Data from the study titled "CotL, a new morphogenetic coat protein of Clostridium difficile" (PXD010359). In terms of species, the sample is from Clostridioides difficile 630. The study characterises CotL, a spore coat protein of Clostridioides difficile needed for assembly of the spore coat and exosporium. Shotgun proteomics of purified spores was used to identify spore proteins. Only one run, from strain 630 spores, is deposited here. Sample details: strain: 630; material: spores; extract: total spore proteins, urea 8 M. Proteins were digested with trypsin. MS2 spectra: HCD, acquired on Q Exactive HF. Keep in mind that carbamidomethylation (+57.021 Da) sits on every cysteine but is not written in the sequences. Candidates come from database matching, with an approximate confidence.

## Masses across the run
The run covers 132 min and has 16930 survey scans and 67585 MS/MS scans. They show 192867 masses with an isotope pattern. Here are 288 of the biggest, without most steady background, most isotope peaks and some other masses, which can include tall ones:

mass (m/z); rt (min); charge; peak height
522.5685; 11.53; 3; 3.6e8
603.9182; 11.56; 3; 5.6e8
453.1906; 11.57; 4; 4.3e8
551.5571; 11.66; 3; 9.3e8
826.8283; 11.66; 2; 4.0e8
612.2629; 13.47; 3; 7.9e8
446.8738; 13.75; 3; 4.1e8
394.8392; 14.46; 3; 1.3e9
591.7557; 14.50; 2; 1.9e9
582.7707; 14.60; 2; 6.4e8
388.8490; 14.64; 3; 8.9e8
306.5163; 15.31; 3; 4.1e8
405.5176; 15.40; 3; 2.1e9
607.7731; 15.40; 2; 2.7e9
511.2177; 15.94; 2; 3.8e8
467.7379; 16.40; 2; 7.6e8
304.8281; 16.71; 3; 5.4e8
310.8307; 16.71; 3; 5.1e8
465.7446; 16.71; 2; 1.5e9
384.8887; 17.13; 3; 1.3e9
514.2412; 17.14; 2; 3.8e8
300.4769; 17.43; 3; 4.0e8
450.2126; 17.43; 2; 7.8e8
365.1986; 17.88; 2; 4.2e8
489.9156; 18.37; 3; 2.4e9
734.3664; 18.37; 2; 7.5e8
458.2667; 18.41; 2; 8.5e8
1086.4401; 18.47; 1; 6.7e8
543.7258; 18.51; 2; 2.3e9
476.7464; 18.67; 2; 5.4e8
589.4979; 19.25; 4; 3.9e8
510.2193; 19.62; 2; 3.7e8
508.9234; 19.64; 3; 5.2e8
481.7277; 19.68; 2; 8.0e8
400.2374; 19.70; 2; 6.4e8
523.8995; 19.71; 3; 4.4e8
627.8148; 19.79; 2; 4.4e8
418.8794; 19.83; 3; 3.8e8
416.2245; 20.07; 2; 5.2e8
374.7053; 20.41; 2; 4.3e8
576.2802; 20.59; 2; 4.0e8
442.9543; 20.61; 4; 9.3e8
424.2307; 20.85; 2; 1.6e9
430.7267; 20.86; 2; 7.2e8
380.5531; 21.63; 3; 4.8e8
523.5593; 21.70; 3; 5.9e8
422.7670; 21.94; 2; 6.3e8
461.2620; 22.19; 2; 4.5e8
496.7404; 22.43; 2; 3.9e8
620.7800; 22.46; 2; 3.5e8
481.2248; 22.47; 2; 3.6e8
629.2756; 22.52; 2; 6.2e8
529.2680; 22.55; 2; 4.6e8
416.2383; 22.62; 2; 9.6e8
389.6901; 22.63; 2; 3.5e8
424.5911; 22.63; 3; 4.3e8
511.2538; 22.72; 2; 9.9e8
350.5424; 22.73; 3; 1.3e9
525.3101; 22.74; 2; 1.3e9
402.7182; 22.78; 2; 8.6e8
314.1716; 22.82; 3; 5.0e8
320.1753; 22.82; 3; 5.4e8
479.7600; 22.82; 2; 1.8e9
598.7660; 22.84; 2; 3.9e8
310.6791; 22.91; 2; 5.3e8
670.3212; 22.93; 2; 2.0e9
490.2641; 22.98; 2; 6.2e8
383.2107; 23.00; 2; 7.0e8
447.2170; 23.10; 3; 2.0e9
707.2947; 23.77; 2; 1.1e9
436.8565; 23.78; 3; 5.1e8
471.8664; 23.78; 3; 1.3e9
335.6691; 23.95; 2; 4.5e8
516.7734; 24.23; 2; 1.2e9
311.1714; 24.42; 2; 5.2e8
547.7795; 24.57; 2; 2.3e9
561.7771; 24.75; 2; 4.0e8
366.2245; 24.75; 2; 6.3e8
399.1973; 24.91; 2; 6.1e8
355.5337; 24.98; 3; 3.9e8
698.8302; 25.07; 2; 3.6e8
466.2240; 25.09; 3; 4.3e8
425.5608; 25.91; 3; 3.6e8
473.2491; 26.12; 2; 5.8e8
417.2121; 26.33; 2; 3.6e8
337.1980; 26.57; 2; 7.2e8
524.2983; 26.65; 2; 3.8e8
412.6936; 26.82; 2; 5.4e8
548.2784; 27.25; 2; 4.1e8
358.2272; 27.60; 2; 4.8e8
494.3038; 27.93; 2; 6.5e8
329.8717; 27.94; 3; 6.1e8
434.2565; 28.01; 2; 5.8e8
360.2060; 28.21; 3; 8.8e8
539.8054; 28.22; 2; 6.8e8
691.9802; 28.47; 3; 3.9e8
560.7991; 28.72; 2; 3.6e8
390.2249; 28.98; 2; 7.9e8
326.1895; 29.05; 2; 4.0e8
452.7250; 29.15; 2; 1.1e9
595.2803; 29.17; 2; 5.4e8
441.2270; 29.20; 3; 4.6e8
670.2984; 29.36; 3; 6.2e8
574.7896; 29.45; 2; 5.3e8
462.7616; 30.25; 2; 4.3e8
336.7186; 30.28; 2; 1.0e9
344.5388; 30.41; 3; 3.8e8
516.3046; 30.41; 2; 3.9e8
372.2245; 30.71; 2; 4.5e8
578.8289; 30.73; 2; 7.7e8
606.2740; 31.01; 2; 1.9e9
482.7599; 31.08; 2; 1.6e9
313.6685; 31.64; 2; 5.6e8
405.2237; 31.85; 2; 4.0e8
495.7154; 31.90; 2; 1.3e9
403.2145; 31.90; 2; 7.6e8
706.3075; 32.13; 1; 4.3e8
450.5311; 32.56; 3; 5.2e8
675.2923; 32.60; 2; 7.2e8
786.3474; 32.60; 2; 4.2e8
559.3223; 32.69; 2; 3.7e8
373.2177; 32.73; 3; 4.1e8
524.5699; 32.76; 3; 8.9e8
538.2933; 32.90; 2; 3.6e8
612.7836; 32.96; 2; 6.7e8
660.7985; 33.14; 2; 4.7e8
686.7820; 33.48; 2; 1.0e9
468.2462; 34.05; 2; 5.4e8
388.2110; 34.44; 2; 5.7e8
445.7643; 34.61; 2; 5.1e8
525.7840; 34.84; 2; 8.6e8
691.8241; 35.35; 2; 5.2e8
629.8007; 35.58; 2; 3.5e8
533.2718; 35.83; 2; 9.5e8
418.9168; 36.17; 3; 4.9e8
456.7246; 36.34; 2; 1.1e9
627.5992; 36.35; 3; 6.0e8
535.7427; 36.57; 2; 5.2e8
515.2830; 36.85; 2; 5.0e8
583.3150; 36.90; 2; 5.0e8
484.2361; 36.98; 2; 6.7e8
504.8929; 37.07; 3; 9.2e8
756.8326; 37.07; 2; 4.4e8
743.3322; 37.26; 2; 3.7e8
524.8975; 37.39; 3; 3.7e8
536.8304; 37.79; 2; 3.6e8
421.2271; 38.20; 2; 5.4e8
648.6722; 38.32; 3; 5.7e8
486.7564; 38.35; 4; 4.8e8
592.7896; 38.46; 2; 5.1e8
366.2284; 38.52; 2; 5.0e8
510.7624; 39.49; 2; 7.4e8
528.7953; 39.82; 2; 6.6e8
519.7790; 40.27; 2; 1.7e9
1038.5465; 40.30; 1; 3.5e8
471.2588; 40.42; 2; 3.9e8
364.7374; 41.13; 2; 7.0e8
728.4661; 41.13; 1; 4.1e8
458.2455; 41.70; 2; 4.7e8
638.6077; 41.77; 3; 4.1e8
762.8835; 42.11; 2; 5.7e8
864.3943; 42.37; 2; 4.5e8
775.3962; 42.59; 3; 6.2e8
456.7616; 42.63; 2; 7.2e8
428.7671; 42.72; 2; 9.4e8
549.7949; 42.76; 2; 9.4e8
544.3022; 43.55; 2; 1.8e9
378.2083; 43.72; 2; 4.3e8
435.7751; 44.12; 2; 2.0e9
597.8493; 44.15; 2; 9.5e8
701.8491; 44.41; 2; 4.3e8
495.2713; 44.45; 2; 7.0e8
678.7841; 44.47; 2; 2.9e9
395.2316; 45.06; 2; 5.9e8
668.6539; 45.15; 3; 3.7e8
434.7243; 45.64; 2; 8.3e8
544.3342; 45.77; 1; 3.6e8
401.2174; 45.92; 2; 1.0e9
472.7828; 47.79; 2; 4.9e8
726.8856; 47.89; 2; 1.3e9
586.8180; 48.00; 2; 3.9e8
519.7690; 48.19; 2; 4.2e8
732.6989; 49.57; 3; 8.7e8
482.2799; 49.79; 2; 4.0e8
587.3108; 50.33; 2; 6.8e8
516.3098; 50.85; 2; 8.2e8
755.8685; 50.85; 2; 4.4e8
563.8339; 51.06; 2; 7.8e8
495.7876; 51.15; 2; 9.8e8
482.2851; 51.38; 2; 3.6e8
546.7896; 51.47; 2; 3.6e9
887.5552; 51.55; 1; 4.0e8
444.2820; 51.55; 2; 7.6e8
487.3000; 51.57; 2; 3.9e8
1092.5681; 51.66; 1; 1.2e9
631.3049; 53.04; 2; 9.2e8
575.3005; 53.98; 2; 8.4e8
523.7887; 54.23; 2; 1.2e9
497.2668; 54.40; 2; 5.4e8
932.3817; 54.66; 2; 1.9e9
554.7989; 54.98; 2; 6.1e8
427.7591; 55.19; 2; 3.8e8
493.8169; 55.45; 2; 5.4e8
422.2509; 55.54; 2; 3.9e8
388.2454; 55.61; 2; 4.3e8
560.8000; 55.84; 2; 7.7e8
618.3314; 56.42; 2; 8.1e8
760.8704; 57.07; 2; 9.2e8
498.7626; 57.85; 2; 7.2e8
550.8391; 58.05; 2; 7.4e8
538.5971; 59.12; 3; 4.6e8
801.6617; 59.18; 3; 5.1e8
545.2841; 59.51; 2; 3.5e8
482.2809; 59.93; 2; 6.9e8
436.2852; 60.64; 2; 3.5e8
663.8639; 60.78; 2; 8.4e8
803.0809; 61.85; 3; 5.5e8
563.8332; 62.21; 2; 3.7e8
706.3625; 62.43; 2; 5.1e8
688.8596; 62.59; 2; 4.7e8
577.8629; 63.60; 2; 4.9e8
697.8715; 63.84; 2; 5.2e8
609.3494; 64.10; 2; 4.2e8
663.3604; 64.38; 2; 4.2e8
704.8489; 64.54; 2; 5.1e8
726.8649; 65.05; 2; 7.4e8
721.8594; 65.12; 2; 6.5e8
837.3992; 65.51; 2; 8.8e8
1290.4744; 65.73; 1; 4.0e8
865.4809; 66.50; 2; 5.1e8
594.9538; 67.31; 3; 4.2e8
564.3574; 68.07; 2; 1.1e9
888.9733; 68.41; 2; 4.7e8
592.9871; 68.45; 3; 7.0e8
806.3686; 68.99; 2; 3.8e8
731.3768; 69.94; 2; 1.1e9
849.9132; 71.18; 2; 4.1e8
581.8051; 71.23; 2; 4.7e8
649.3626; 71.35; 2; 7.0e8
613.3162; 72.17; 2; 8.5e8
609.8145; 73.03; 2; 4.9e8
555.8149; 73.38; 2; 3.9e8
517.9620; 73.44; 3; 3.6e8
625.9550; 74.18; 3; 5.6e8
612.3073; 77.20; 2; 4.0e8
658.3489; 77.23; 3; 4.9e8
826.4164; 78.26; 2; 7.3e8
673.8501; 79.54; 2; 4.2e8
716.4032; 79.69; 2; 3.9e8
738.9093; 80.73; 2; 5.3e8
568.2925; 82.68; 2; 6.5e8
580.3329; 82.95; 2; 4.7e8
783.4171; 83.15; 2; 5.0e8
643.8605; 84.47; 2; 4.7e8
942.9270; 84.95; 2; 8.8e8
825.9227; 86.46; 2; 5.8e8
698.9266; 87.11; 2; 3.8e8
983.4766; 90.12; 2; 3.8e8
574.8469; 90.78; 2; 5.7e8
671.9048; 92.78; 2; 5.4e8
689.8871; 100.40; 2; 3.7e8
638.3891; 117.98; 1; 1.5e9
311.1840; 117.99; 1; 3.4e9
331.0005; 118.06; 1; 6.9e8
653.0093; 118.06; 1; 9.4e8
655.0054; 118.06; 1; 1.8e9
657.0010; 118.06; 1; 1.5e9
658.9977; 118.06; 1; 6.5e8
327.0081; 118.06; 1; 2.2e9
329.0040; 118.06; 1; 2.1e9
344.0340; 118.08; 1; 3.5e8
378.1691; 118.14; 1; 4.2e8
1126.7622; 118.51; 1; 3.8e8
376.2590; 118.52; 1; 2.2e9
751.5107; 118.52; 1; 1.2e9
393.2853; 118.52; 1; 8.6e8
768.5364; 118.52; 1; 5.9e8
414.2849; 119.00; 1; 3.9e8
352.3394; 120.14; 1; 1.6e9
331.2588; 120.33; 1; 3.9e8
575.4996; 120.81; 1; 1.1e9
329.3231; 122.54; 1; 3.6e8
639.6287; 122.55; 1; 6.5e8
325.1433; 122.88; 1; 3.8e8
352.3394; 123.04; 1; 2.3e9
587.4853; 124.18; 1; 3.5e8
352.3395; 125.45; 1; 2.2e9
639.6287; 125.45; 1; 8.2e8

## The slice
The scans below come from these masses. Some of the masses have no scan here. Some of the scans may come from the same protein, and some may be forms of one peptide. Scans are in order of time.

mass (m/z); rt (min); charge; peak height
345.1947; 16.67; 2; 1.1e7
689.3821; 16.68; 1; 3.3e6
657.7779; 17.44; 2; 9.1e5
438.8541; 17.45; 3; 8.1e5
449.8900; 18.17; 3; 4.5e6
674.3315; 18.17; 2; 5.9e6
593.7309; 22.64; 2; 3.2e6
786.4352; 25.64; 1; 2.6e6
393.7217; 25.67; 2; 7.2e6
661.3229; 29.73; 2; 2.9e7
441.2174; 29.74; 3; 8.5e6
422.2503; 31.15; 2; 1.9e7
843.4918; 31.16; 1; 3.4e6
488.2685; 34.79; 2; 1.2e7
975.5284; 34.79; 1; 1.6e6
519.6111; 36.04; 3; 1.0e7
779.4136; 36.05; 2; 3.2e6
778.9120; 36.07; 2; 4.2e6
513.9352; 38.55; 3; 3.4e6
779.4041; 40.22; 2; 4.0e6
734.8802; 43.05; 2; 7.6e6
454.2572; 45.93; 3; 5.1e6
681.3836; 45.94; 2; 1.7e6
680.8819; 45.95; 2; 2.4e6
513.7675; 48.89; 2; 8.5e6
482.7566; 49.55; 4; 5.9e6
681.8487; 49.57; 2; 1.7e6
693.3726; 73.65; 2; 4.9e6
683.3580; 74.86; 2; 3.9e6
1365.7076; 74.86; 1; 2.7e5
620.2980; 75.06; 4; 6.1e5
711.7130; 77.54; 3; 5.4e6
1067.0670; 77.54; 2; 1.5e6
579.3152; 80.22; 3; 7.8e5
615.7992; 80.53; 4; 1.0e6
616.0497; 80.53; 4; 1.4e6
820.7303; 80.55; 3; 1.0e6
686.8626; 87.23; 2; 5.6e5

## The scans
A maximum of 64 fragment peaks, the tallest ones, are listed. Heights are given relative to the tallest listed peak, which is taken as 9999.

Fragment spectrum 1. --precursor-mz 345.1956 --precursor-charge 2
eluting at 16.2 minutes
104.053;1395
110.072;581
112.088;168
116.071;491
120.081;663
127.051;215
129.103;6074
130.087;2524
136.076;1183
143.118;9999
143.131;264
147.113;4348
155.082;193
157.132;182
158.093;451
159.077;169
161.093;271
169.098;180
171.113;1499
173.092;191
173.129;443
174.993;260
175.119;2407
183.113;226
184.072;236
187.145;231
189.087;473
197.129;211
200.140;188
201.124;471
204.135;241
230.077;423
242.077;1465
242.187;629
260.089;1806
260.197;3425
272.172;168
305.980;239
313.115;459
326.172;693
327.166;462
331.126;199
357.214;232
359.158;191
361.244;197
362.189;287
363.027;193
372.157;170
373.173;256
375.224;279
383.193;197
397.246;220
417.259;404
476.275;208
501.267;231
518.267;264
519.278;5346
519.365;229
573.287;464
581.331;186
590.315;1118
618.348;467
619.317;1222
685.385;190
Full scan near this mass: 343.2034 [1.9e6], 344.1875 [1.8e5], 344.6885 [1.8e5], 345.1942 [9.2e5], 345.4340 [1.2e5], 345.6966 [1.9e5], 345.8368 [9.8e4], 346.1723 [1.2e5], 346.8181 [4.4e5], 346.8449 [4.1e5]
Match: AVGSDIK (prob. 99%)
From: Elongation factor Ts (tsf, Q185S9)
Assigned peaks: 129.10: y1-H2O, 130.09: y1-NH3, 143.12: a2, 147.11: y1, 171.11: b2, 200.14: a3, 242.08: int GSD-H2O, 242.19: y2-H2O, 260.09: int GSD, 260.20: y2, 357.21: y3-H2O, 359.16: int VGSD, 373.17: int GSDI, 375.22: y3, 501.27: y5-H2O, 519.28: y5, 618.35: y6

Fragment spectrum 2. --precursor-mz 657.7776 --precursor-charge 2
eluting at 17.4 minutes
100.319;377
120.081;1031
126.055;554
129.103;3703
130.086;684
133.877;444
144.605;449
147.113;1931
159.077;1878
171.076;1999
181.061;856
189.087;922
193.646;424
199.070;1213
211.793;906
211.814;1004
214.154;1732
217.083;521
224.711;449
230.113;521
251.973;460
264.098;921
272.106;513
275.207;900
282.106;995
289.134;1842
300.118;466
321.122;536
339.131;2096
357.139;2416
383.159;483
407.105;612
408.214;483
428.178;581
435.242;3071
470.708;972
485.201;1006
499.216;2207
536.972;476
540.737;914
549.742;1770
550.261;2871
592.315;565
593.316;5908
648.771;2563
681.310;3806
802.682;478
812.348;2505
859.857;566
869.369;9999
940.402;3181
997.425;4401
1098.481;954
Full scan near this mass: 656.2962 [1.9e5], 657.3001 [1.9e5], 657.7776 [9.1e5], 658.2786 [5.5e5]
Match: ESTGAGMMDCKK (prob. 99%)
From: Elongation factor Ts (tsf, Q185S9)
Assigned peaks: 129.10: y1-H2O, 130.09: y1-NH3, 147.11: y1, 159.08: int TG, 189.09: a2, 199.07: b2-H2O, 217.08: b2, 230.11: int TGA, 275.21: y2, 289.13: int CK, 300.12: b3-H2O, 357.14: b4-H2O, 407.11: int MDC, 428.18: b5-H2O, 435.24: y3, 470.71: y8^2, 485.20: b6-H2O, 499.22: y9^2, 540.74: y10-H2O^2, 549.74: y10^2, 550.26: y4, 648.77: p-H2O^2, 681.31: y5, 812.35: y6, 869.37: y7, 940.40: y8, 997.43: y9, 1098.48: y10

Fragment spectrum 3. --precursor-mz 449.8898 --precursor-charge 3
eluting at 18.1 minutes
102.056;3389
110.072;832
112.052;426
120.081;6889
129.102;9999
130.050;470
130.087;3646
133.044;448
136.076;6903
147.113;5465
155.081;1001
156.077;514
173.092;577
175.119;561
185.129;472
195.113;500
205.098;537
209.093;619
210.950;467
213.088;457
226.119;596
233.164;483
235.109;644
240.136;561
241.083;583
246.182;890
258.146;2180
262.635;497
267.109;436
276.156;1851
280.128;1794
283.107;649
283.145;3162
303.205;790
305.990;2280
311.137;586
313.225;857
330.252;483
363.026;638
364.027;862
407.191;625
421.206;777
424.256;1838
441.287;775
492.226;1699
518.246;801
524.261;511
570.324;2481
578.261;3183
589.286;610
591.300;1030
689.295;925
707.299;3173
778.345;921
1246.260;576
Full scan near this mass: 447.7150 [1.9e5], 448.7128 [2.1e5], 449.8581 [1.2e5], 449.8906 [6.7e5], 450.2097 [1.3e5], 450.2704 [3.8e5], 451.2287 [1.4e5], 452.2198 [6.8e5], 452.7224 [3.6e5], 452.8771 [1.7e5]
Match: KALQEAEGNMEK (prob. 99%)
From: Elongation factor Ts (tsf, Q185S9)
Assigned peaks: 102.06: immonium E, 129.10: y1-H2O, 130.09: y1-NH3, 147.11: y1, 258.15: y2-H2O, 276.16: y2, 313.23: b3, 407.19: y3, 424.26: b4-NH3, 441.29: b4, 570.32: b5, 578.26: y5, 689.30: y6-H2O, 707.30: y6, 778.35: y7

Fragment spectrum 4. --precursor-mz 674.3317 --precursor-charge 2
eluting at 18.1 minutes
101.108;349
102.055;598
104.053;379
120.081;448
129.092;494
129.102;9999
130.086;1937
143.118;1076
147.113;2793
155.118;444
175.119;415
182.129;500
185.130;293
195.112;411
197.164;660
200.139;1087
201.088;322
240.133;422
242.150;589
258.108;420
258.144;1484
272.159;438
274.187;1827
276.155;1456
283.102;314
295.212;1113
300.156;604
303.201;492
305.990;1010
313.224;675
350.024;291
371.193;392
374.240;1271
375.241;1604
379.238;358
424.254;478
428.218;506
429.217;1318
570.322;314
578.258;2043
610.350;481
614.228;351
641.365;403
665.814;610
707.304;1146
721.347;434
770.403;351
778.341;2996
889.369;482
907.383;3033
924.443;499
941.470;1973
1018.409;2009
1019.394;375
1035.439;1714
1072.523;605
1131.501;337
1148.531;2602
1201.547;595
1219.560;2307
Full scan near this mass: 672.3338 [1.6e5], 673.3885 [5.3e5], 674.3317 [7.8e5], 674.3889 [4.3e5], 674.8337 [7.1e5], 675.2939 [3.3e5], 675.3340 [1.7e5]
The same neutral mass as scan 3, at another charge and at about the same time. Recurring here: that scan's b3, b5, y1, y2, y5, y6 and y7.
Match: KALQEAEGNMEK (prob. 99%)
From: Elongation factor Ts (tsf, Q185S9)
Assigned peaks: 101.11: a1, 102.06: immonium E, 104.05: immonium M, 129.10: y1-H2O, 130.09: y1-NH3, 147.11: y1, 182.13: b2-H2O, 185.13: int AL, 200.14: b2, 201.09: int EA, 242.15: int LQ, 258.11: int QE, 258.14: y2-H2O, 276.16: y2, 295.21: b3-H2O, 313.22: b3, 371.19: int LQE, 424.25: b4-NH3, 570.32: b5, 578.26: y5, 641.37: b6, 665.81: p-NH3^2, 707.30: y6, 770.40: b7, 778.34: y7, 889.37: y8-H2O, 907.38: y8, 924.44: b9-NH3, 941.47: b9, 1018.41: y9-NH3, 1035.44: y9, 1072.52: b10, 1131.50: y10-NH3, 1148.53: y10, 1201.55: b11, 1219.56: y11

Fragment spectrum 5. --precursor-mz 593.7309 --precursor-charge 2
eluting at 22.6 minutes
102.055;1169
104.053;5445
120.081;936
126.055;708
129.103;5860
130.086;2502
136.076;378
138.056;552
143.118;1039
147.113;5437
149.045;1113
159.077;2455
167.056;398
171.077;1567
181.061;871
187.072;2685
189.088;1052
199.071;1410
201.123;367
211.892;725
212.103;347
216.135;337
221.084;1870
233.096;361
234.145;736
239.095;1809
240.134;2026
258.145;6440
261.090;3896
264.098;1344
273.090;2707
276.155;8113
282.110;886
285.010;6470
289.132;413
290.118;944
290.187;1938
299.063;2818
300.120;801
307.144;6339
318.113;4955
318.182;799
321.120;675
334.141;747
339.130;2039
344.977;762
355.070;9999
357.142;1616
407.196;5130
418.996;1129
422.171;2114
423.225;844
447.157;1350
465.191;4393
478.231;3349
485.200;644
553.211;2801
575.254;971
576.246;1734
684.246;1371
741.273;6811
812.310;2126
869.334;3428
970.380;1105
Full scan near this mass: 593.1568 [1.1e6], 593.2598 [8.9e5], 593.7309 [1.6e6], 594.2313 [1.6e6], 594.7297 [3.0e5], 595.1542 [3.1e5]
Against scan 2, the neutral mass is about 128.09 Da lighter. Recurring here: scan 2's y1. Moved by the same mass: scan 2's y3 to 307.14 (y2 here), y4 to 422.17 (y3 here), y5 to 553.21 (y4 here), y6 to 684.25 (y5 here), y7 to 741.27 (y6 here).
Match: ESTGAGMMDCK (prob. 99%)
From: Elongation factor Ts (tsf, Q185S9)
Assigned peaks: 102.06: a1, 104.05: immonium M, 129.10: y1-H2O, 130.09: y1-NH3, 147.11: y1, 189.09: a2, 199.07: b2-H2O, 289.13: y2-H2O, 290.12: y2-NH3, 300.12: b3-H2O, 307.14: y2, 357.14: b4-H2O, 422.17: y3, 485.20: b6-H2O, 553.21: y4, 684.25: y5, 741.27: y6, 812.31: y7, 869.33: y8, 970.38: y9

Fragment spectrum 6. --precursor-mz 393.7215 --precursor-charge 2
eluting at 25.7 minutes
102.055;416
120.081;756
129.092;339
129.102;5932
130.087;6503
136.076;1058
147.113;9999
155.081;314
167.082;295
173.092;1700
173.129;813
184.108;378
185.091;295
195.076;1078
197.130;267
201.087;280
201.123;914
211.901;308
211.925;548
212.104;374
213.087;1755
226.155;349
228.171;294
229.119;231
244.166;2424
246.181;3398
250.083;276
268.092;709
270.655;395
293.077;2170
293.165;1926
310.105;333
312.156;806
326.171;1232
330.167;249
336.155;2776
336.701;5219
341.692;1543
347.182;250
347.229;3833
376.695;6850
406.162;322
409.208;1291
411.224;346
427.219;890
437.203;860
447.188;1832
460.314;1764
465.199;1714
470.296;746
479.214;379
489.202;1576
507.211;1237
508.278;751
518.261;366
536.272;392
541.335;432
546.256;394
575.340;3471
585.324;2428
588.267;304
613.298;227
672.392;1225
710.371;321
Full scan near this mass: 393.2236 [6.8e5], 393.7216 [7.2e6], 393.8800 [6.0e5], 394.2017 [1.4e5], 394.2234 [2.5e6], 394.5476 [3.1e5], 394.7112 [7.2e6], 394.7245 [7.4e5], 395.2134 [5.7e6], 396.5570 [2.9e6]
Match: NPDITVK (prob. 99%)
From: Elongation factor Ts (tsf, Q185S9)
Assigned peaks: 129.10: y1-H2O, 130.09: y1-NH3, 147.11: y1, 173.13: int TV-CO, 184.11: a2, 185.09: int PD-CO, 195.08: b2-NH3, 201.12: int TV, 212.10: b2, 213.09: int PD, 228.17: y2-H2O, 229.12: int DI, 246.18: y2, 310.11: b3-NH3, 312.16: int DIT-H2O, 326.17: int PDI, 330.17: int DIT, 336.70: y6^2, 347.23: y3, 427.22: int PDIT, 460.31: y4, 575.34: y5, 672.39: y6

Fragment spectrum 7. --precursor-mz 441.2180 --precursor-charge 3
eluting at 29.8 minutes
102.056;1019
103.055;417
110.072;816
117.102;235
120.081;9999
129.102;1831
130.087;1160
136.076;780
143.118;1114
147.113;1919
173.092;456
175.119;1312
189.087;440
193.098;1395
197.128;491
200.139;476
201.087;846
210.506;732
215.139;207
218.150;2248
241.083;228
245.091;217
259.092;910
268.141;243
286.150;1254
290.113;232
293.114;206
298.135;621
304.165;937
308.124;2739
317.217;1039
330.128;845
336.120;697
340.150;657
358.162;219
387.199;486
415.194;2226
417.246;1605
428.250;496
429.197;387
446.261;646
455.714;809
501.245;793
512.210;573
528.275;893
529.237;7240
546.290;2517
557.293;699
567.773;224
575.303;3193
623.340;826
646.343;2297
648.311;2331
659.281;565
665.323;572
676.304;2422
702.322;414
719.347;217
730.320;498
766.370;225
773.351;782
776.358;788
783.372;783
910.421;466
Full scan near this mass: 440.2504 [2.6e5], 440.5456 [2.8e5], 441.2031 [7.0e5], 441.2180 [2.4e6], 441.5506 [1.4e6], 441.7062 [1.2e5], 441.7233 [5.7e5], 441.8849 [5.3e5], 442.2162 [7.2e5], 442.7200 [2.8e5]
Match: REENFAEEVAK (prob. 99%)
From: Elongation factor Ts (tsf, Q185S9)
Assigned peaks: 102.06: immonium E, 120.08: immonium F, 129.10: y1-H2O, 130.09: y1-NH3, 147.11: y1, 173.09: int AE-CO, 200.14: y2-H2O, 201.09: int AE, 218.15: y2, 241.08: int EE-H2O, 259.09: int EE, 268.14: b2-H2O, 286.15: b2, 317.22: y3, 330.13: int AEE, 340.15: int EEV-H2O, 358.16: int EEV, 387.20: a3, 415.19: b3, 428.25: y4-H2O, 429.20: int AEEV, 446.26: y4, 501.25: a4, 512.21: b4-NH3, 529.24: b4, 557.29: y5-H2O, 575.30: y5, 646.34: y6, 648.31: a5, 659.28: b5-NH3, 676.30: b5, 730.32: b6-NH3

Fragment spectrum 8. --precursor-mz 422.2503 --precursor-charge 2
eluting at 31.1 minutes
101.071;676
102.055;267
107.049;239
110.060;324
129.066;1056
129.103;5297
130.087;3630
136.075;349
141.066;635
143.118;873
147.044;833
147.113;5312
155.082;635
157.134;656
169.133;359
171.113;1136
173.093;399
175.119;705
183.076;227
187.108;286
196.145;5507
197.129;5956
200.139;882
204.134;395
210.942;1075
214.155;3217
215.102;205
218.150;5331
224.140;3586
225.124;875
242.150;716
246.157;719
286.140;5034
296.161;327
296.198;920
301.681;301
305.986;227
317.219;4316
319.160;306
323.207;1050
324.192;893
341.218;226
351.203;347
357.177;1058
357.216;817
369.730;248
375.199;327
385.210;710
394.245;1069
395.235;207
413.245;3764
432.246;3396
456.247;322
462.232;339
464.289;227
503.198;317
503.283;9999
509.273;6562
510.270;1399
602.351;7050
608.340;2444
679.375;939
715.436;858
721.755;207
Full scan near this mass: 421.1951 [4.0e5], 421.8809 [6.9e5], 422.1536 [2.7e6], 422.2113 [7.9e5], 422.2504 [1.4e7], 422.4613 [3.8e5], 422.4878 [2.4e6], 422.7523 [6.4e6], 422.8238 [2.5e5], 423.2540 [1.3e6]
Match: QLVADVAK (prob. 99%)
From: Elongation factor Ts (tsf, Q185S9)
Assigned peaks: 101.07: a1, 129.10: y1-H2O, 130.09: y1-NH3, 143.12: int VA-CO, 147.11: y1, 171.11: int VA, 187.11: int DV-CO, 200.14: y2-H2O, 214.16: a2, 215.10: int DV, 218.15: y2, 224.14: b2-H2O, 225.12: b2-NH3, 242.15: b2, 286.14: int VAD, 301.68: y6^2, 317.22: y3, 323.21: b3-H2O, 324.19: b3-NH3, 341.22: b3, 357.18: int ADVA, 385.21: int VADV, 394.25: b4-H2O, 413.25: p-H2O^2, 432.25: y4, 503.28: y5, 509.27: b5-H2O, 602.35: y6, 608.34: b6-H2O, 679.38: b7-H2O, 715.44: y7

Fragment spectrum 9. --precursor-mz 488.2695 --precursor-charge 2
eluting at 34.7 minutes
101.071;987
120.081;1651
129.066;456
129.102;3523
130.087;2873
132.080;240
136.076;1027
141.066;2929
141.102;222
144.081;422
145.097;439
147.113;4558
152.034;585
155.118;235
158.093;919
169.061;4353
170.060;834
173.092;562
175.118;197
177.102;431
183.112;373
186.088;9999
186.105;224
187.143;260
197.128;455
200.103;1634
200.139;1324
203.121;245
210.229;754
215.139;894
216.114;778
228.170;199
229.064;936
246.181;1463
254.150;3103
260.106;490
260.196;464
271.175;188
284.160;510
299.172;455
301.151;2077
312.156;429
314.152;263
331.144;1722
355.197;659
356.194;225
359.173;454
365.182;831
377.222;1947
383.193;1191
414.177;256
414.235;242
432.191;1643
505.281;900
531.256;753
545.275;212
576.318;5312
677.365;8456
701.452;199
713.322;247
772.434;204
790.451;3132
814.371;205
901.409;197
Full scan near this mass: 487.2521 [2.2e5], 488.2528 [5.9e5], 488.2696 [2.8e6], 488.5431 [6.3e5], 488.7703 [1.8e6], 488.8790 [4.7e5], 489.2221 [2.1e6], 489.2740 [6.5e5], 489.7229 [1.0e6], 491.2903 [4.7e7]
Match: ANITAQMVK (prob. 99%)
From: Elongation factor Ts (tsf, Q185S9)
Assigned peaks: 101.07: immonium Q, 129.10: y1-H2O, 130.09: y1-NH3, 145.10: int TA-CO, 147.11: y1, 158.09: a2, 169.06: b2-NH3, 173.09: int TA, 186.09: b2, 187.14: int IT-CO, 197.13: int IT-H2O, 200.10: int AQ, 215.14: int IT, 228.17: y2-H2O, 246.18: y2, 260.11: int QM, 271.18: a3, 299.17: b3, 301.15: int TAQ, 331.14: int AQM, 359.17: int QMV, 377.22: y3, 383.19: b4-NH3, 414.24: int ITAQ, 432.19: int TAQM, 505.28: y4, 576.32: y5, 677.37: y6, 772.43: y7-H2O, 790.45: y7

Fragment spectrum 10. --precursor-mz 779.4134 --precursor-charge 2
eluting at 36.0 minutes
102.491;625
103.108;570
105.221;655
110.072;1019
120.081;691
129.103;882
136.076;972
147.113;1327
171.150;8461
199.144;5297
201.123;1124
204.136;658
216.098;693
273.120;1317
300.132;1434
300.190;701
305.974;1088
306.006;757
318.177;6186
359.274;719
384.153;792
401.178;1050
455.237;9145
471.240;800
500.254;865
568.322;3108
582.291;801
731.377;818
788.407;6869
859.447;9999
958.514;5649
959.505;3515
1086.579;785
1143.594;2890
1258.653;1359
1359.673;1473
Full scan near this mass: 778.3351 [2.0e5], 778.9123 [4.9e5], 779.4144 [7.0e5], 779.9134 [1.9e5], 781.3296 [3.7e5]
Match: VVTNGQVAGYIHGGGK isolated at M+1 (prob. 80%) / VVTN[+0.9840]GQVAGYIHGGGK (prob. 15%)
From: Elongation factor Ts (tsf, Q185S9)
Assigned peaks (top candidate): 110.07: immonium H, 129.10: y1-H2O, 136.08: immonium Y, 147.11: y1, 171.15: a2, 199.14: b2, 201.12: int VT, 204.14: y2, 216.10: int TN, 273.12: int TNG, 300.13: int NGQ, 300.19: b3, 318.18: y4, 401.18: int TNGQ, 455.24: y5, 471.24: y10-NH3^2, 568.32: y6, 582.29: b6-NH3, 731.38: y7, 788.41: y8, 859.45: y9, 958.51: y10, 1086.58: y11, 1143.59: y12

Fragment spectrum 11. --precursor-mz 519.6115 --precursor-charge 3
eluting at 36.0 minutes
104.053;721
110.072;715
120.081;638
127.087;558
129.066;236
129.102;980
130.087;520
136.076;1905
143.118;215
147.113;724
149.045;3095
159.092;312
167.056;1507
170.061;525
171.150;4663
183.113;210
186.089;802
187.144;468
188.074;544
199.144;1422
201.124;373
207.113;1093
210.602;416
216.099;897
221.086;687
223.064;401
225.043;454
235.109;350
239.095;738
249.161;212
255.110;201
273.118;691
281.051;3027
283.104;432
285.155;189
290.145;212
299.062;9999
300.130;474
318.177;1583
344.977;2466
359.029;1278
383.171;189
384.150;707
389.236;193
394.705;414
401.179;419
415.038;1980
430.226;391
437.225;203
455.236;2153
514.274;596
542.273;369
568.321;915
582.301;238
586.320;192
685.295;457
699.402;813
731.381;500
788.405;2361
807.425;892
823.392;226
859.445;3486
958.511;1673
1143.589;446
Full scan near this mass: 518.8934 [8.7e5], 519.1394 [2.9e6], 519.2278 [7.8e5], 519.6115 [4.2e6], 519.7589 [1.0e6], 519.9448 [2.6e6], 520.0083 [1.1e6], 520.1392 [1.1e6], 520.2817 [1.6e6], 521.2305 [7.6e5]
Match: VVTNGQVAGYIHGGGK (prob. 99%)
From: Elongation factor Ts (tsf, Q185S9)
Assigned peaks: 110.07: immonium H, 129.10: y1-H2O, 130.09: y1-NH3, 136.08: immonium Y, 147.11: y1, 171.15: a2, 199.14: b2, 255.11: int TNG-H2O, 273.12: int TNG, 285.16: int GQV, 300.13: int NGQ, 318.18: y4, 394.71: y8^2, 401.18: int TNGQ, 430.23: y9^2, 455.24: y5, 568.32: y6, 731.38: y7, 788.41: y8, 859.45: y9, 958.51: y10, 1143.59: y12

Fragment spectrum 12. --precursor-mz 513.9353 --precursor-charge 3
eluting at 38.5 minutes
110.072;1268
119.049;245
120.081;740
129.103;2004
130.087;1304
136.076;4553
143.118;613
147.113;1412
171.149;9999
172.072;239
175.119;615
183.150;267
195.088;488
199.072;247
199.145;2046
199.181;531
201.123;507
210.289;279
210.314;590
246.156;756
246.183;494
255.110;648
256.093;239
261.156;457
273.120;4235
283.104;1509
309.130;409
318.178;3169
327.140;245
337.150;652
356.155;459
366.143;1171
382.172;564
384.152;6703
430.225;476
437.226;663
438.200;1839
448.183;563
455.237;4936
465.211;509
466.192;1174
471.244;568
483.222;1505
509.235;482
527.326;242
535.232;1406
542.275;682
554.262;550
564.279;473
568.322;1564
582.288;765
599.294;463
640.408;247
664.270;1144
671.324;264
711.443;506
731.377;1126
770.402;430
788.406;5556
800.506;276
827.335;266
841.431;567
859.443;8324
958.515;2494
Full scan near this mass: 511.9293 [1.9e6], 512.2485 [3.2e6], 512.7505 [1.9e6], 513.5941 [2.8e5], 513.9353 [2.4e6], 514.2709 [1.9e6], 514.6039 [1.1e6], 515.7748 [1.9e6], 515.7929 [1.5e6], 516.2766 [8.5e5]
Compared with scan 11, this peptide measures about 17.03 Da lighter. Recurring here: scan 11's y4, y5, y6, y7, y8, y9, y9^2 and y10.
Match: VVTN[-17.0265]GQVAGYIHGGGK (prob. 65%) / VVTNGQ[-17.0265]VAGYIHGGGK (prob. 10%)
From: Elongation factor Ts (tsf, Q185S9), if the peptide is right
Assigned peaks (top candidate): 110.07: immonium H, 129.10: y1-H2O, 130.09: y1-NH3, 136.08: immonium Y, 147.11: y1, 171.15: a2, 172.07: int GGG, 195.09: int HG, 199.07: int TN[-17.0265], 199.15: b2, 201.12: int VT, 256.09: int TN[-17.0265]G, 261.16: y3, 283.10: int N[-17.0265]GQ, 309.13: int HGGG, 318.18: y4, 382.17: int N[-17.0265]GQV, 384.15: int TN[-17.0265]GQ, 430.23: y9^2, 455.24: y5, 471.24: y10-NH3^2, 564.28: b6-H2O, 568.32: y6, 582.29: b6, 731.38: y7, 770.40: p^2, 788.41: y8, 859.44: y9, 958.52: y10

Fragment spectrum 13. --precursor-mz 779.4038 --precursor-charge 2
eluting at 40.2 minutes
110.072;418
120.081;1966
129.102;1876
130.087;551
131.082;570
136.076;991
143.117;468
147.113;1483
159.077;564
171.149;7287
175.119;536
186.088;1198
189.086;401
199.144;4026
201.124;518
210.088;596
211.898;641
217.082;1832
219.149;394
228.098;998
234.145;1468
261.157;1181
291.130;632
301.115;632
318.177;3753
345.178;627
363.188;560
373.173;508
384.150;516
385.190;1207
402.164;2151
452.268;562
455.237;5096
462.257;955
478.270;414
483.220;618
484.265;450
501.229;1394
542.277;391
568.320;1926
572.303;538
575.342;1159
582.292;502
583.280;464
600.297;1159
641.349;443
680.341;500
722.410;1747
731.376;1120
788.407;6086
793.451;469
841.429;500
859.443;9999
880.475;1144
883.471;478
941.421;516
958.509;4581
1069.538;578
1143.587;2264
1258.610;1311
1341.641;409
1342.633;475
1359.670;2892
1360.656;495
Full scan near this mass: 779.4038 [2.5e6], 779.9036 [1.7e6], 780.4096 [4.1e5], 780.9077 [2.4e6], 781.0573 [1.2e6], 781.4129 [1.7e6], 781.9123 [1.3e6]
Compared with scan 11, this peptide measures about 0.98 Da heavier. Recurring here: scan 11's y4, y5, y6, y7, y8, y9, y10 and y12.
Match: VVTN[+0.9840]GQVAGYIHGGGK (prob. 99%)
From: Elongation factor Ts (tsf, Q185S9)
Assigned peaks: 110.07: immonium H, 129.10: y1-H2O, 130.09: y1-NH3, 136.08: immonium Y, 147.11: y1, 171.15: a2, 186.09: int GQ, 189.09: int TN[+0.9840]-CO, 199.14: b2, 201.12: int VT, 217.08: int TN[+0.9840], 261.16: y3, 301.12: int N[+0.9840]GQ, 318.18: y4, 373.17: int VTN[+0.9840]G, 402.16: int TN[+0.9840]GQ, 455.24: y5, 568.32: y6, 572.30: y12^2, 582.29: b6-H2O, 583.28: b6-NH3, 600.30: b6, 680.34: y14^2, 731.38: y7, 788.41: y8, 859.44: y9, 958.51: y10, 1069.54: y11-NH3, 1143.59: y12, 1258.61: y13, 1341.64: y14-H2O, 1342.63: y14-NH3, 1359.67: y14

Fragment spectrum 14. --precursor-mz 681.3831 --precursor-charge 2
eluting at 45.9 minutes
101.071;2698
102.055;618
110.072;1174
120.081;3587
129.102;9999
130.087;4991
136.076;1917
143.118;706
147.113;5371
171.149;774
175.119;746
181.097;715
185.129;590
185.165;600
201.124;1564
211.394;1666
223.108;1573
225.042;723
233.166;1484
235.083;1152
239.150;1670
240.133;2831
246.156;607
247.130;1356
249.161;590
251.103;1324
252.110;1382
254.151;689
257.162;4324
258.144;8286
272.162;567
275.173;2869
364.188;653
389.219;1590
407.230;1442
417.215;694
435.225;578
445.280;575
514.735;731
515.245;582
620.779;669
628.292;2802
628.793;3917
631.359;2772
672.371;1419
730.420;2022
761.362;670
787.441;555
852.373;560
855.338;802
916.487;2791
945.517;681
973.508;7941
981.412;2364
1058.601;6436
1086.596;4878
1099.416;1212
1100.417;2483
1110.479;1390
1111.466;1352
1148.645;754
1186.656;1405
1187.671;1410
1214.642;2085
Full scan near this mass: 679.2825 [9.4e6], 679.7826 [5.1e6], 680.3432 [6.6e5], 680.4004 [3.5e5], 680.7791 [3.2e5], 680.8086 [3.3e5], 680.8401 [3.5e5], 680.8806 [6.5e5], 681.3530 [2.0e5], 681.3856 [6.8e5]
Match: VVRFEVGEGIQK isolated at M+1 (prob. 99%)
From: Elongation factor Ts (tsf, Q185S9)
Assigned peaks: 101.07: immonium Q, 102.06: immonium E, 120.08: immonium F, 129.10: y1-H2O, 130.09: y1-NH3, 147.11: y1, 171.15: a2, 257.16: y2-H2O, 258.14: y2-NH3, 275.17: y2, 445.28: y4, 631.36: b5, 672.37: p-NH3^2, 730.42: b6, 787.44: b7, 916.49: b8, 945.52: a9, 973.51: b9, 1058.60: a10, 1086.60: b10, 1186.66: a11, 1214.64: b11

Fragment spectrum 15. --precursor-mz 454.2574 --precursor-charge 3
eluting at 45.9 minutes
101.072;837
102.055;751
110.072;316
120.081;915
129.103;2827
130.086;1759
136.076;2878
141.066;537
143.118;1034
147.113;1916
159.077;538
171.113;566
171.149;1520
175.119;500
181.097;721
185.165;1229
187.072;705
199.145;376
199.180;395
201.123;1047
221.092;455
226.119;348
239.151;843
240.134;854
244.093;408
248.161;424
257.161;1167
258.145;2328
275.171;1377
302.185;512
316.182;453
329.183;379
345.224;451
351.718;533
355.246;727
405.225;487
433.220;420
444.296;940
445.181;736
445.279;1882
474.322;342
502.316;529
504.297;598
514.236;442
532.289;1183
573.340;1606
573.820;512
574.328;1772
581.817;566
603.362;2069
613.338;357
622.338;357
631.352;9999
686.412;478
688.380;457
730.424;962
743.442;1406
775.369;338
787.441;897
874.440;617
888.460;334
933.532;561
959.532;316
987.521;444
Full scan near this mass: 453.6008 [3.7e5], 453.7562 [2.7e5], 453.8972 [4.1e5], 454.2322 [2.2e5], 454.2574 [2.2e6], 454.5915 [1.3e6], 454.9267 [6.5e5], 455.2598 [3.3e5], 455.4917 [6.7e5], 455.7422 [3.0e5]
Match: VVRFEVGEGIQK (prob. 99%)
From: Elongation factor Ts (tsf, Q185S9)
Assigned peaks: 101.07: immonium Q, 102.06: immonium E, 120.08: immonium F, 129.10: y1-H2O, 130.09: y1-NH3, 143.12: int GI-CO, 147.11: y1, 159.08: int GE-CO, 171.11: int GI, 171.15: a2, 187.07: int GE, 199.15: b2, 244.09: int GEG, 257.16: y2-H2O, 258.15: y2-NH3, 275.17: y2, 316.18: b5^2, 355.25: b3, 433.22: int RFE, 445.28: y4, 474.32: a4, 502.32: b4, 532.29: int VRFE, 574.33: y5, 581.82: y10^2, 603.36: a5, 613.34: b5-H2O, 622.34: y11-H2O^2, 631.35: b5, 730.42: b6, 787.44: b7

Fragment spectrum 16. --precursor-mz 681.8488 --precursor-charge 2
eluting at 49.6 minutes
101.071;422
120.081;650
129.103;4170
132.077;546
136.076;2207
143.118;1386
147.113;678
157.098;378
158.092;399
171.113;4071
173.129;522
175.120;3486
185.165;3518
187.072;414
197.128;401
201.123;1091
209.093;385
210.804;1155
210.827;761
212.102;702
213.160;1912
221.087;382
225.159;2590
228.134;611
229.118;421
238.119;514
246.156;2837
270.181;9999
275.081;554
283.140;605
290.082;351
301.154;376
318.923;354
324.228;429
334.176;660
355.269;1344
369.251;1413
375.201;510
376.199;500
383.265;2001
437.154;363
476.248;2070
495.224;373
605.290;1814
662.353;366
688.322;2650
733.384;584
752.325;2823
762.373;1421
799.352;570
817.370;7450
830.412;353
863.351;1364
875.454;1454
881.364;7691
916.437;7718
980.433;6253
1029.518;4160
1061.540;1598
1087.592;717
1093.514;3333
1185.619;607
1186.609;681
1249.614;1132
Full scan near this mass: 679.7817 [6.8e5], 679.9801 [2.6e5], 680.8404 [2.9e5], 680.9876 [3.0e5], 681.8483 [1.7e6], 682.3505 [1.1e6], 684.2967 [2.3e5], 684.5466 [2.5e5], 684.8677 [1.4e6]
Match: IGVLVEM[+15.9949]ETEAR (prob. 99%)
From: Elongation factor Ts (tsf, Q185S9)
Assigned peaks: 129.10: int GV-CO, 143.12: a2, 157.10: int GV, 158.09: y1-NH3, 171.11: b2, 175.12: y1, 185.17: int VL-CO, 201.12: int VE-CO, 213.16: int VL, 229.12: int VE, 246.16: y2, 270.18: b3, 355.27: a4, 369.25: int GVLV, 375.20: y3, 383.27: b4, 476.25: y4, 605.29: y5, 752.33: y6, 817.37: y7-CH4SO, 863.35: y7-H2O, 881.36: y7, 916.44: y8-CH4SO, 980.43: y8, 1029.52: y9-CH4SO, 1093.51: y9, 1185.62: y11-CH4SO, 1249.61: y11

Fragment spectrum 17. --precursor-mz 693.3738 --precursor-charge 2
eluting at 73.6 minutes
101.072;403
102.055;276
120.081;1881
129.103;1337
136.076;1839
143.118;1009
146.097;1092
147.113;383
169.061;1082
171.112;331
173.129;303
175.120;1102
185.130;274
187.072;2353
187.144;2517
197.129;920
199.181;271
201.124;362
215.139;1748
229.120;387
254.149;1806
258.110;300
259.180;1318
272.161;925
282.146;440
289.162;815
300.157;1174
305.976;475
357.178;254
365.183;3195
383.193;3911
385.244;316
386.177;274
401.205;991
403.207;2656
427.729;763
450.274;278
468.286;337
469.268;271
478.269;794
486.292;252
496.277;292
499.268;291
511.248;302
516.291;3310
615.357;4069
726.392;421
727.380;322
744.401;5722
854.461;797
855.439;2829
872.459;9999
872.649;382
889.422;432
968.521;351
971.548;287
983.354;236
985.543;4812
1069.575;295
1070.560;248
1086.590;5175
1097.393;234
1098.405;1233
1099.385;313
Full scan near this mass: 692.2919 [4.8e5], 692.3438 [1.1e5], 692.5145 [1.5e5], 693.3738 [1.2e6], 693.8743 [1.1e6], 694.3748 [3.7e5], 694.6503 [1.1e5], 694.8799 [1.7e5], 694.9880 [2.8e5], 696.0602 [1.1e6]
Match: EGITLQEVLNNR (prob. 99%)
From: Elongation factor Ts (tsf, Q185S9)
Assigned peaks: 101.07: immonium Q, 102.06: a1, 143.12: int GI-CO, 169.06: b2-H2O, 171.11: int GI, 175.12: y1, 187.07: b2, 187.14: int IT-CO, 197.13: int IT-H2O, 201.12: int EV-CO, 215.14: int IT, 229.12: int EV, 258.11: int QE, 272.16: a3, 282.15: b3-H2O, 289.16: y2, 300.16: b3, 357.18: int QEV, 383.19: b4-H2O, 385.24: int GITL, 386.18: y3-NH3, 401.21: b4, 403.21: y3, 427.73: y7-H2O^2, 496.28: b5-H2O, 499.27: y4-NH3, 516.29: y4, 615.36: y5, 726.39: y6-H2O, 727.38: y6-NH3, 744.40: y6, 855.44: y7-NH3, 872.46: y7, 968.52: y8-NH3, 985.54: y8, 1086.59: y9

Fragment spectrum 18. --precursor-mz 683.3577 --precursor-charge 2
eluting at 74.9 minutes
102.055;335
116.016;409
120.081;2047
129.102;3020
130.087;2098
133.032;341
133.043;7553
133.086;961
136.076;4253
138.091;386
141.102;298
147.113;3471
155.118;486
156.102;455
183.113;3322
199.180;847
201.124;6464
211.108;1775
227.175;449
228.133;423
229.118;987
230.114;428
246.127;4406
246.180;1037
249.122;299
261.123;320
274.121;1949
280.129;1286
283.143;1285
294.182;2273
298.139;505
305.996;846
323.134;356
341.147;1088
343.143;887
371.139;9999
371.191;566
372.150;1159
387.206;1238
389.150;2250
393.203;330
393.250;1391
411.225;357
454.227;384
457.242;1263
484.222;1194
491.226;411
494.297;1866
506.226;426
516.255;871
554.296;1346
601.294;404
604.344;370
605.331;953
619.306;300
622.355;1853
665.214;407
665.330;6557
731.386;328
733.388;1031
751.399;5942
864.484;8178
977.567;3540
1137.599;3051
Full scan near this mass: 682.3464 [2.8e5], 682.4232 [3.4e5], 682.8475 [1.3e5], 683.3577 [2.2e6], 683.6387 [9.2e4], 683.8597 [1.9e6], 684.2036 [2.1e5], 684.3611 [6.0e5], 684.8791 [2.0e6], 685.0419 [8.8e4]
Match: EVCLLEQTFVK (prob. 99%)
From: Elongation factor Ts (tsf, Q185S9)
Assigned peaks: 102.06: a1, 120.08: immonium F, 129.10: y1-H2O, 130.09: y1-NH3, 133.04: immonium C(cam), 147.11: y1, 199.18: int LL-CO, 201.12: a2, 211.11: b2-H2O, 227.18: int LL, 229.12: b2, 230.11: int QT, 246.13: int CL-CO, 246.18: y2, 249.12: int TF, 274.12: int CL, 371.14: b3-H2O, 371.19: int LEQ, 387.21: int CLL, 389.15: b3, 393.25: y3, 484.22: b4-H2O, 494.30: y4, 506.23: int EQTF, 604.34: y5-H2O, 605.33: y5-NH3, 622.36: y5, 733.39: y6-H2O, 751.40: y6, 864.48: y7, 977.57: y8, 1137.60: y9

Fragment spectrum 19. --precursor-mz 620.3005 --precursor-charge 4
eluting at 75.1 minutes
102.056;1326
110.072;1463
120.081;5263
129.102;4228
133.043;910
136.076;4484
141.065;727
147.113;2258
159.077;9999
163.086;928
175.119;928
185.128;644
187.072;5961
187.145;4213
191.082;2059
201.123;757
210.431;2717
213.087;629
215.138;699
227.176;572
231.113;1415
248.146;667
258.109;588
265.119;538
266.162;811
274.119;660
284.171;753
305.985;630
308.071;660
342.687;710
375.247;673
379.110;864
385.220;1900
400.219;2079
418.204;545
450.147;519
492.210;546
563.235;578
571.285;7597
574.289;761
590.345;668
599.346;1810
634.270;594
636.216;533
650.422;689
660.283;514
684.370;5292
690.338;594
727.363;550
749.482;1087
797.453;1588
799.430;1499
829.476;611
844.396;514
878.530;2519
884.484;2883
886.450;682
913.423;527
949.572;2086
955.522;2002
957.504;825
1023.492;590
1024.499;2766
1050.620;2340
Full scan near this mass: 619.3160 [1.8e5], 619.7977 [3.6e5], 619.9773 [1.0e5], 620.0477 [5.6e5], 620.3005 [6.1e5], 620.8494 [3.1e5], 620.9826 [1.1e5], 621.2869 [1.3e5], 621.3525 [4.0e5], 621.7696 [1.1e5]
Match: DAACM[+15.9949]ALATDKEDIASLLGETHK isolated at M+2 (prob. 99%)
From: Elongation factor Ts (tsf, Q185S9)
Assigned peaks: 102.06: immonium E, 110.07: immonium H, 129.10: y1-H2O, 133.04: immonium C(cam), 147.11: y1, 159.08: a2, 185.13: int AL, 187.07: b2, 201.12: int SL, 227.18: int LL, 258.11: b3, 266.16: y2-H2O, 284.17: y2, 308.07: int CM[+15.9949], 342.69: y6^2, 379.11: int ACM[+15.9949], 385.22: y3, 450.15: int AACM[+15.9949], 571.29: y5, 636.22: b6, 684.37: y6, 797.45: y7, 884.48: y8, 955.52: y9

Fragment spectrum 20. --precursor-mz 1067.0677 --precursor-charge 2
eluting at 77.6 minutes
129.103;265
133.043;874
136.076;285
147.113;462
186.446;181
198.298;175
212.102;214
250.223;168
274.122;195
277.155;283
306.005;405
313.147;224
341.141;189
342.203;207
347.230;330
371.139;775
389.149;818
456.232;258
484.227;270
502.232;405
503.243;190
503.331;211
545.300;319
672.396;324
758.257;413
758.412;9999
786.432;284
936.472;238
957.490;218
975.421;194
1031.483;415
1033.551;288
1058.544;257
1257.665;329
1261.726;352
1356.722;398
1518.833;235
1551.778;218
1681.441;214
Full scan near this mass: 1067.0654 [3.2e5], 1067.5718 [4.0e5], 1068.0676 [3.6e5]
Compared with scan 18, this peptide measures about 767.42 Da heavier. The peaks in common include scan 18's b3 and y1. Shifted by that mass: that scan's y4 to 1261.73 (y11 here), y6 to 1518.83 (y13 here).
Match: EVCLLEQTFVKNPDITVK (prob. 90%)
From: Elongation factor Ts (tsf, Q185S9)
Assigned peaks: 129.10: y1-H2O, 133.04: immonium C(cam), 147.11: y1, 347.23: y3, 371.14: b3-H2O, 389.15: b3, 484.23: b4-H2O, 502.23: b4, 672.40: y6, 786.43: y7, 1058.54: p-NH3^2, 1261.73: y11, 1518.83: y13

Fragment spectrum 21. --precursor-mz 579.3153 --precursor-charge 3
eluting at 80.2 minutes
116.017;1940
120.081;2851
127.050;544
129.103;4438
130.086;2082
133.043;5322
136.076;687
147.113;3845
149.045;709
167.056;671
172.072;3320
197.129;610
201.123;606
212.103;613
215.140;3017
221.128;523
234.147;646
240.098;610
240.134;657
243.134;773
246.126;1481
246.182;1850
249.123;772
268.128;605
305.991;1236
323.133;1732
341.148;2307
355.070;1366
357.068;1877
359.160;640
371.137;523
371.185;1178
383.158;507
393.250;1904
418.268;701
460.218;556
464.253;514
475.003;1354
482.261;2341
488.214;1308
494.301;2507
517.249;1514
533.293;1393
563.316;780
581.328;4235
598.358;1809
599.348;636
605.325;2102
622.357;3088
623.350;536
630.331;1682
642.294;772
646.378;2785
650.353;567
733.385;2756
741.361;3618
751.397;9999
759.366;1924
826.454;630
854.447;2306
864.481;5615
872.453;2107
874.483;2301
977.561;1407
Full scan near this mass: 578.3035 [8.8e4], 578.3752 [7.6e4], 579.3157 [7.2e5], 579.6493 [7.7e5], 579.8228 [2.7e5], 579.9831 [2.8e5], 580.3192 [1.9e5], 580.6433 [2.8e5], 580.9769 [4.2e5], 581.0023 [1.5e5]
Against scan 18, this peptide measures about 370.22 Da heavier. The peaks in common include scan 18's y1, y2, y3, y4, y5, y6, y7 and y8. Moved by the same mass: that scan's b2 to 599.35 (b5 here), b3 to 759.37 (b6 here).
Match: ELKEVCLLEQTFVK (prob. 99%)
From: Elongation factor Ts (tsf, Q185S9)
Assigned peaks: 120.08: immonium F, 129.10: y1-H2O, 130.09: y1-NH3, 133.04: immonium C(cam), 147.11: y1, 197.13: y3^2, 215.14: a2, 221.13: int TF-CO, 243.13: b2, 246.18: y2, 249.12: int TF, 371.19: b6-H2O^2, 393.25: y3, 482.26: b4-H2O, 494.30: y4, 581.33: b5-H2O, 599.35: b5, 605.33: y5-NH3, 622.36: y5, 733.39: y6-H2O, 741.36: b6-H2O, 751.40: y6, 759.37: b6, 854.45: b7-H2O, 864.48: y7, 872.45: b7, 977.56: y8
Likely also present: GNLDIIDALSK/2 at m/z 579.82, with 172.07: b2, 234.15: y2, 418.27: y4, 533.29: y5, 646.38: y6, 874.48: y8

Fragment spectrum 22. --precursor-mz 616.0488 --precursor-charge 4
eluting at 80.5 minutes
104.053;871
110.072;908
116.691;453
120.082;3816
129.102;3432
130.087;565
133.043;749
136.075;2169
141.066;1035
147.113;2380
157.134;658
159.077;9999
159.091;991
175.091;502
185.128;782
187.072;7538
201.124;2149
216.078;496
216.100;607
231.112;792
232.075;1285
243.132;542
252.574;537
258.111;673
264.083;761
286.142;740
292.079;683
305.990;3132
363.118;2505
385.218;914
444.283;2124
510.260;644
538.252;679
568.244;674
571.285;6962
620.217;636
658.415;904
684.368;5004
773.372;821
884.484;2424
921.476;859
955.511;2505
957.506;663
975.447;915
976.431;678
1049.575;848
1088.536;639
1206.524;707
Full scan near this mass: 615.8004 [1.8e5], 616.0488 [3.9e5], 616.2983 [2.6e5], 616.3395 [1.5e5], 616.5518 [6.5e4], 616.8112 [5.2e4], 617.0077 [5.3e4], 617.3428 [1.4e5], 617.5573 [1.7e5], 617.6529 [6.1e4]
Match: DAACMALATDKEDIASLLGETHK isolated at M+1 (prob. 90%)
From: Elongation factor Ts (tsf, Q185S9)
Assigned peaks: 104.05: immonium M, 110.07: immonium H, 129.10: y1-H2O, 130.09: y1-NH3, 133.04: immonium C(cam), 147.11: y1, 157.13: int AL-CO, 159.08: a2, 185.13: int AL, 187.07: b2, 201.12: int SL, 232.08: int AC, 258.11: b3, 264.08: int CM-CO, 286.14: y5^2, 292.08: int CM, 363.12: int ACM, 385.22: y3, 571.29: y5, 620.22: b6, 684.37: y6, 884.48: y8, 955.51: y9

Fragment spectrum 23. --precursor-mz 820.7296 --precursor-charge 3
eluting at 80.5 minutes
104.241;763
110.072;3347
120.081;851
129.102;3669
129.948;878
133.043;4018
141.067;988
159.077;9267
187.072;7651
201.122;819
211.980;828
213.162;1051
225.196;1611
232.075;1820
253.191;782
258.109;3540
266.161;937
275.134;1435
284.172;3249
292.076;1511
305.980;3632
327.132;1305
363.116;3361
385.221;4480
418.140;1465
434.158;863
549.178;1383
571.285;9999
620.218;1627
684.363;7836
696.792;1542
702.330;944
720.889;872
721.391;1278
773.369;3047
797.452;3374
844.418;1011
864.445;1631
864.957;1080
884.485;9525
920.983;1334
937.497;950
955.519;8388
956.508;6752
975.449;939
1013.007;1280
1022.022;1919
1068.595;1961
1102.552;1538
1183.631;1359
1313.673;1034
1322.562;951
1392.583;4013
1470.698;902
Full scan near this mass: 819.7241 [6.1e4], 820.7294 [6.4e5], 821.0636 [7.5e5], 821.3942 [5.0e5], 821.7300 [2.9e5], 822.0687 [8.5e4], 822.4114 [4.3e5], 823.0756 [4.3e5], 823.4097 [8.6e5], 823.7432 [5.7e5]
Match: DAACMALATDKEDIASLLGETHK (prob. 99%)
From: Elongation factor Ts (tsf, Q185S9)
Assigned peaks: 110.07: immonium H, 129.10: y1-H2O, 133.04: immonium C(cam), 159.08: a2, 187.07: b2, 201.12: int SL, 232.08: int AC, 258.11: b3, 266.16: y2-H2O, 284.17: y2, 292.08: int CM, 363.12: int ACM, 385.22: y3, 418.14: b4, 549.18: b5, 571.29: y5, 620.22: b6, 684.36: y6, 696.79: b13^2, 720.89: y13^2, 721.39: y13^2 M+1, 797.45: y7, 864.45: y16^2, 884.49: y8, 920.98: y17^2, 955.52: y9, 956.51: y18^2, 1013.01: y19-H2O^2, 1022.02: y19^2, 1068.60: y10, 1183.63: y11, 1392.58: b13

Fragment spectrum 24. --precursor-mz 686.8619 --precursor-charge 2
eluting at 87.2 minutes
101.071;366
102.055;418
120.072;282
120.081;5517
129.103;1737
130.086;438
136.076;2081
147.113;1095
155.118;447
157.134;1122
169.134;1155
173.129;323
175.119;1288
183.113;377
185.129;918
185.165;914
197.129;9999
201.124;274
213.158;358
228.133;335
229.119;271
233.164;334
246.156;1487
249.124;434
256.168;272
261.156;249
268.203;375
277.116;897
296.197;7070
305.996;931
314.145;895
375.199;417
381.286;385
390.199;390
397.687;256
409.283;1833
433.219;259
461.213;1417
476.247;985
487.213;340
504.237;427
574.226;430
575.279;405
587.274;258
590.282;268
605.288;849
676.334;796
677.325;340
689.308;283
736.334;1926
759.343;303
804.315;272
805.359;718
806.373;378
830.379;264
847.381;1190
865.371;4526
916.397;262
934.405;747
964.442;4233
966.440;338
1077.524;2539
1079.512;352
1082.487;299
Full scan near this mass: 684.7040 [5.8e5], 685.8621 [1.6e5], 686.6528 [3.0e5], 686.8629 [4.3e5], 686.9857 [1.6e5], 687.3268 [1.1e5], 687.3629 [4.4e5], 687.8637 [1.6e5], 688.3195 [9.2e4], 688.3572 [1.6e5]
Against scan 16, the neutral mass is about 10.03 Da heavier. Shared peaks include scan 16's y1, y2, y3, y4 and y5.
Match: [+26.0157]-IGVLVEMETEAR (prob. 85%)
From: Elongation factor Ts (tsf, Q185S9)
Assigned peaks: 102.06: immonium E, 169.13: a2, 175.12: y1, 185.17: int VL-CO, 197.13: b2, 201.12: int VE-CO, 213.16: int VL, 229.12: int VE, 246.16: y2, 268.20: a3, 296.20: b3, 375.20: y3, 381.29: a4, 409.28: b4, 476.25: y4, 587.27: y5-H2O, 605.29: y5, 736.33: y6, 865.37: y7, 964.44: y8, 1077.52: y9

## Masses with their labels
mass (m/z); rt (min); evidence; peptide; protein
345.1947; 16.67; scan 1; AVGSDIK; tsf
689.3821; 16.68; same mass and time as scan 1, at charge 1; AVGSDIK; tsf
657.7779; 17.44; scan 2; ESTGAGMMDCKK; tsf
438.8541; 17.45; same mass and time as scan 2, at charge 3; ESTGAGMMDCKK; tsf
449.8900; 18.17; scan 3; KALQEAEGNMEK; tsf
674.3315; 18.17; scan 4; KALQEAEGNMEK; tsf
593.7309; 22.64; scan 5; ESTGAGMMDCK; tsf
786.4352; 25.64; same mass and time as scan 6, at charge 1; NPDITVK; tsf
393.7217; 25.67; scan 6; NPDITVK; tsf
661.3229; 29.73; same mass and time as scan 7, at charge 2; REENFAEEVAK; tsf
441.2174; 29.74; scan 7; REENFAEEVAK; tsf
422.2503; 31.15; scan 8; QLVADVAK; tsf
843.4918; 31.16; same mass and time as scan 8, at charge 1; QLVADVAK; tsf
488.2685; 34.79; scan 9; ANITAQMVK; tsf
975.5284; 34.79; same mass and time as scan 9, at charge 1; ANITAQMVK; tsf
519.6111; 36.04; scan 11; VVTNGQVAGYIHGGGK; tsf
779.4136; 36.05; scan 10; VVTNGQVAGYIHGGGK isolated at M+1 (uncertain); tsf
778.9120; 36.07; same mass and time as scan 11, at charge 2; VVTNGQVAGYIHGGGK; tsf
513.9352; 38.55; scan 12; VVTN[-17.0265]GQVAGYIHGGGK (uncertain); tsf, if the peptide is right
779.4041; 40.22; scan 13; VVTN[+0.9840]GQVAGYIHGGGK; tsf
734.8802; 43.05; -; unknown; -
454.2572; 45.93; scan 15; VVRFEVGEGIQK; tsf
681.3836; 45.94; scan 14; VVRFEVGEGIQK isolated at M+1; tsf
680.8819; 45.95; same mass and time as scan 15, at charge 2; VVRFEVGEGIQK; tsf
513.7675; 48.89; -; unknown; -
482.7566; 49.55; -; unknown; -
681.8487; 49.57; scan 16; IGVLVEM[+15.9949]ETEAR; tsf
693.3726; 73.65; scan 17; EGITLQEVLNNR; tsf
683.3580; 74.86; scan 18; EVCLLEQTFVK; tsf
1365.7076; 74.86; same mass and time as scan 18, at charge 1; EVCLLEQTFVK; tsf
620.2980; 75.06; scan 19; DAACM[+15.9949]ALATDKEDIASLLGETHK isolated at M+2; tsf
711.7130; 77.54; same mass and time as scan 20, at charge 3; EVCLLEQTFVKNPDITVK; tsf
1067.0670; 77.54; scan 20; EVCLLEQTFVKNPDITVK; tsf
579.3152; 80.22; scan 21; ELKEVCLLEQTFVK; tsf
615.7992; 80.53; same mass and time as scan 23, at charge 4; DAACMALATDKEDIASLLGETHK; tsf
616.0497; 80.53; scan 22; DAACMALATDKEDIASLLGETHK isolated at M+1; tsf
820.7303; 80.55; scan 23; DAACMALATDKEDIASLLGETHK; tsf
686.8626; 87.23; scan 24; [+26.0157]-IGVLVEMETEAR; tsf

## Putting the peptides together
- Scans 1, 2, 3, 4, 5, 6, 7, 8, 9, 10, 11, 13, 14, 15, 16, 17, 18, 19, 20, 21, 22, 23 and 24: 16 peptides of Elongation factor Ts (tsf, Q185S9). These scans cover residues 2-10, 14-36, 97-131, 147-174, 239-274 and 278-300 of its 303 residues. Scan 12 may belong here too.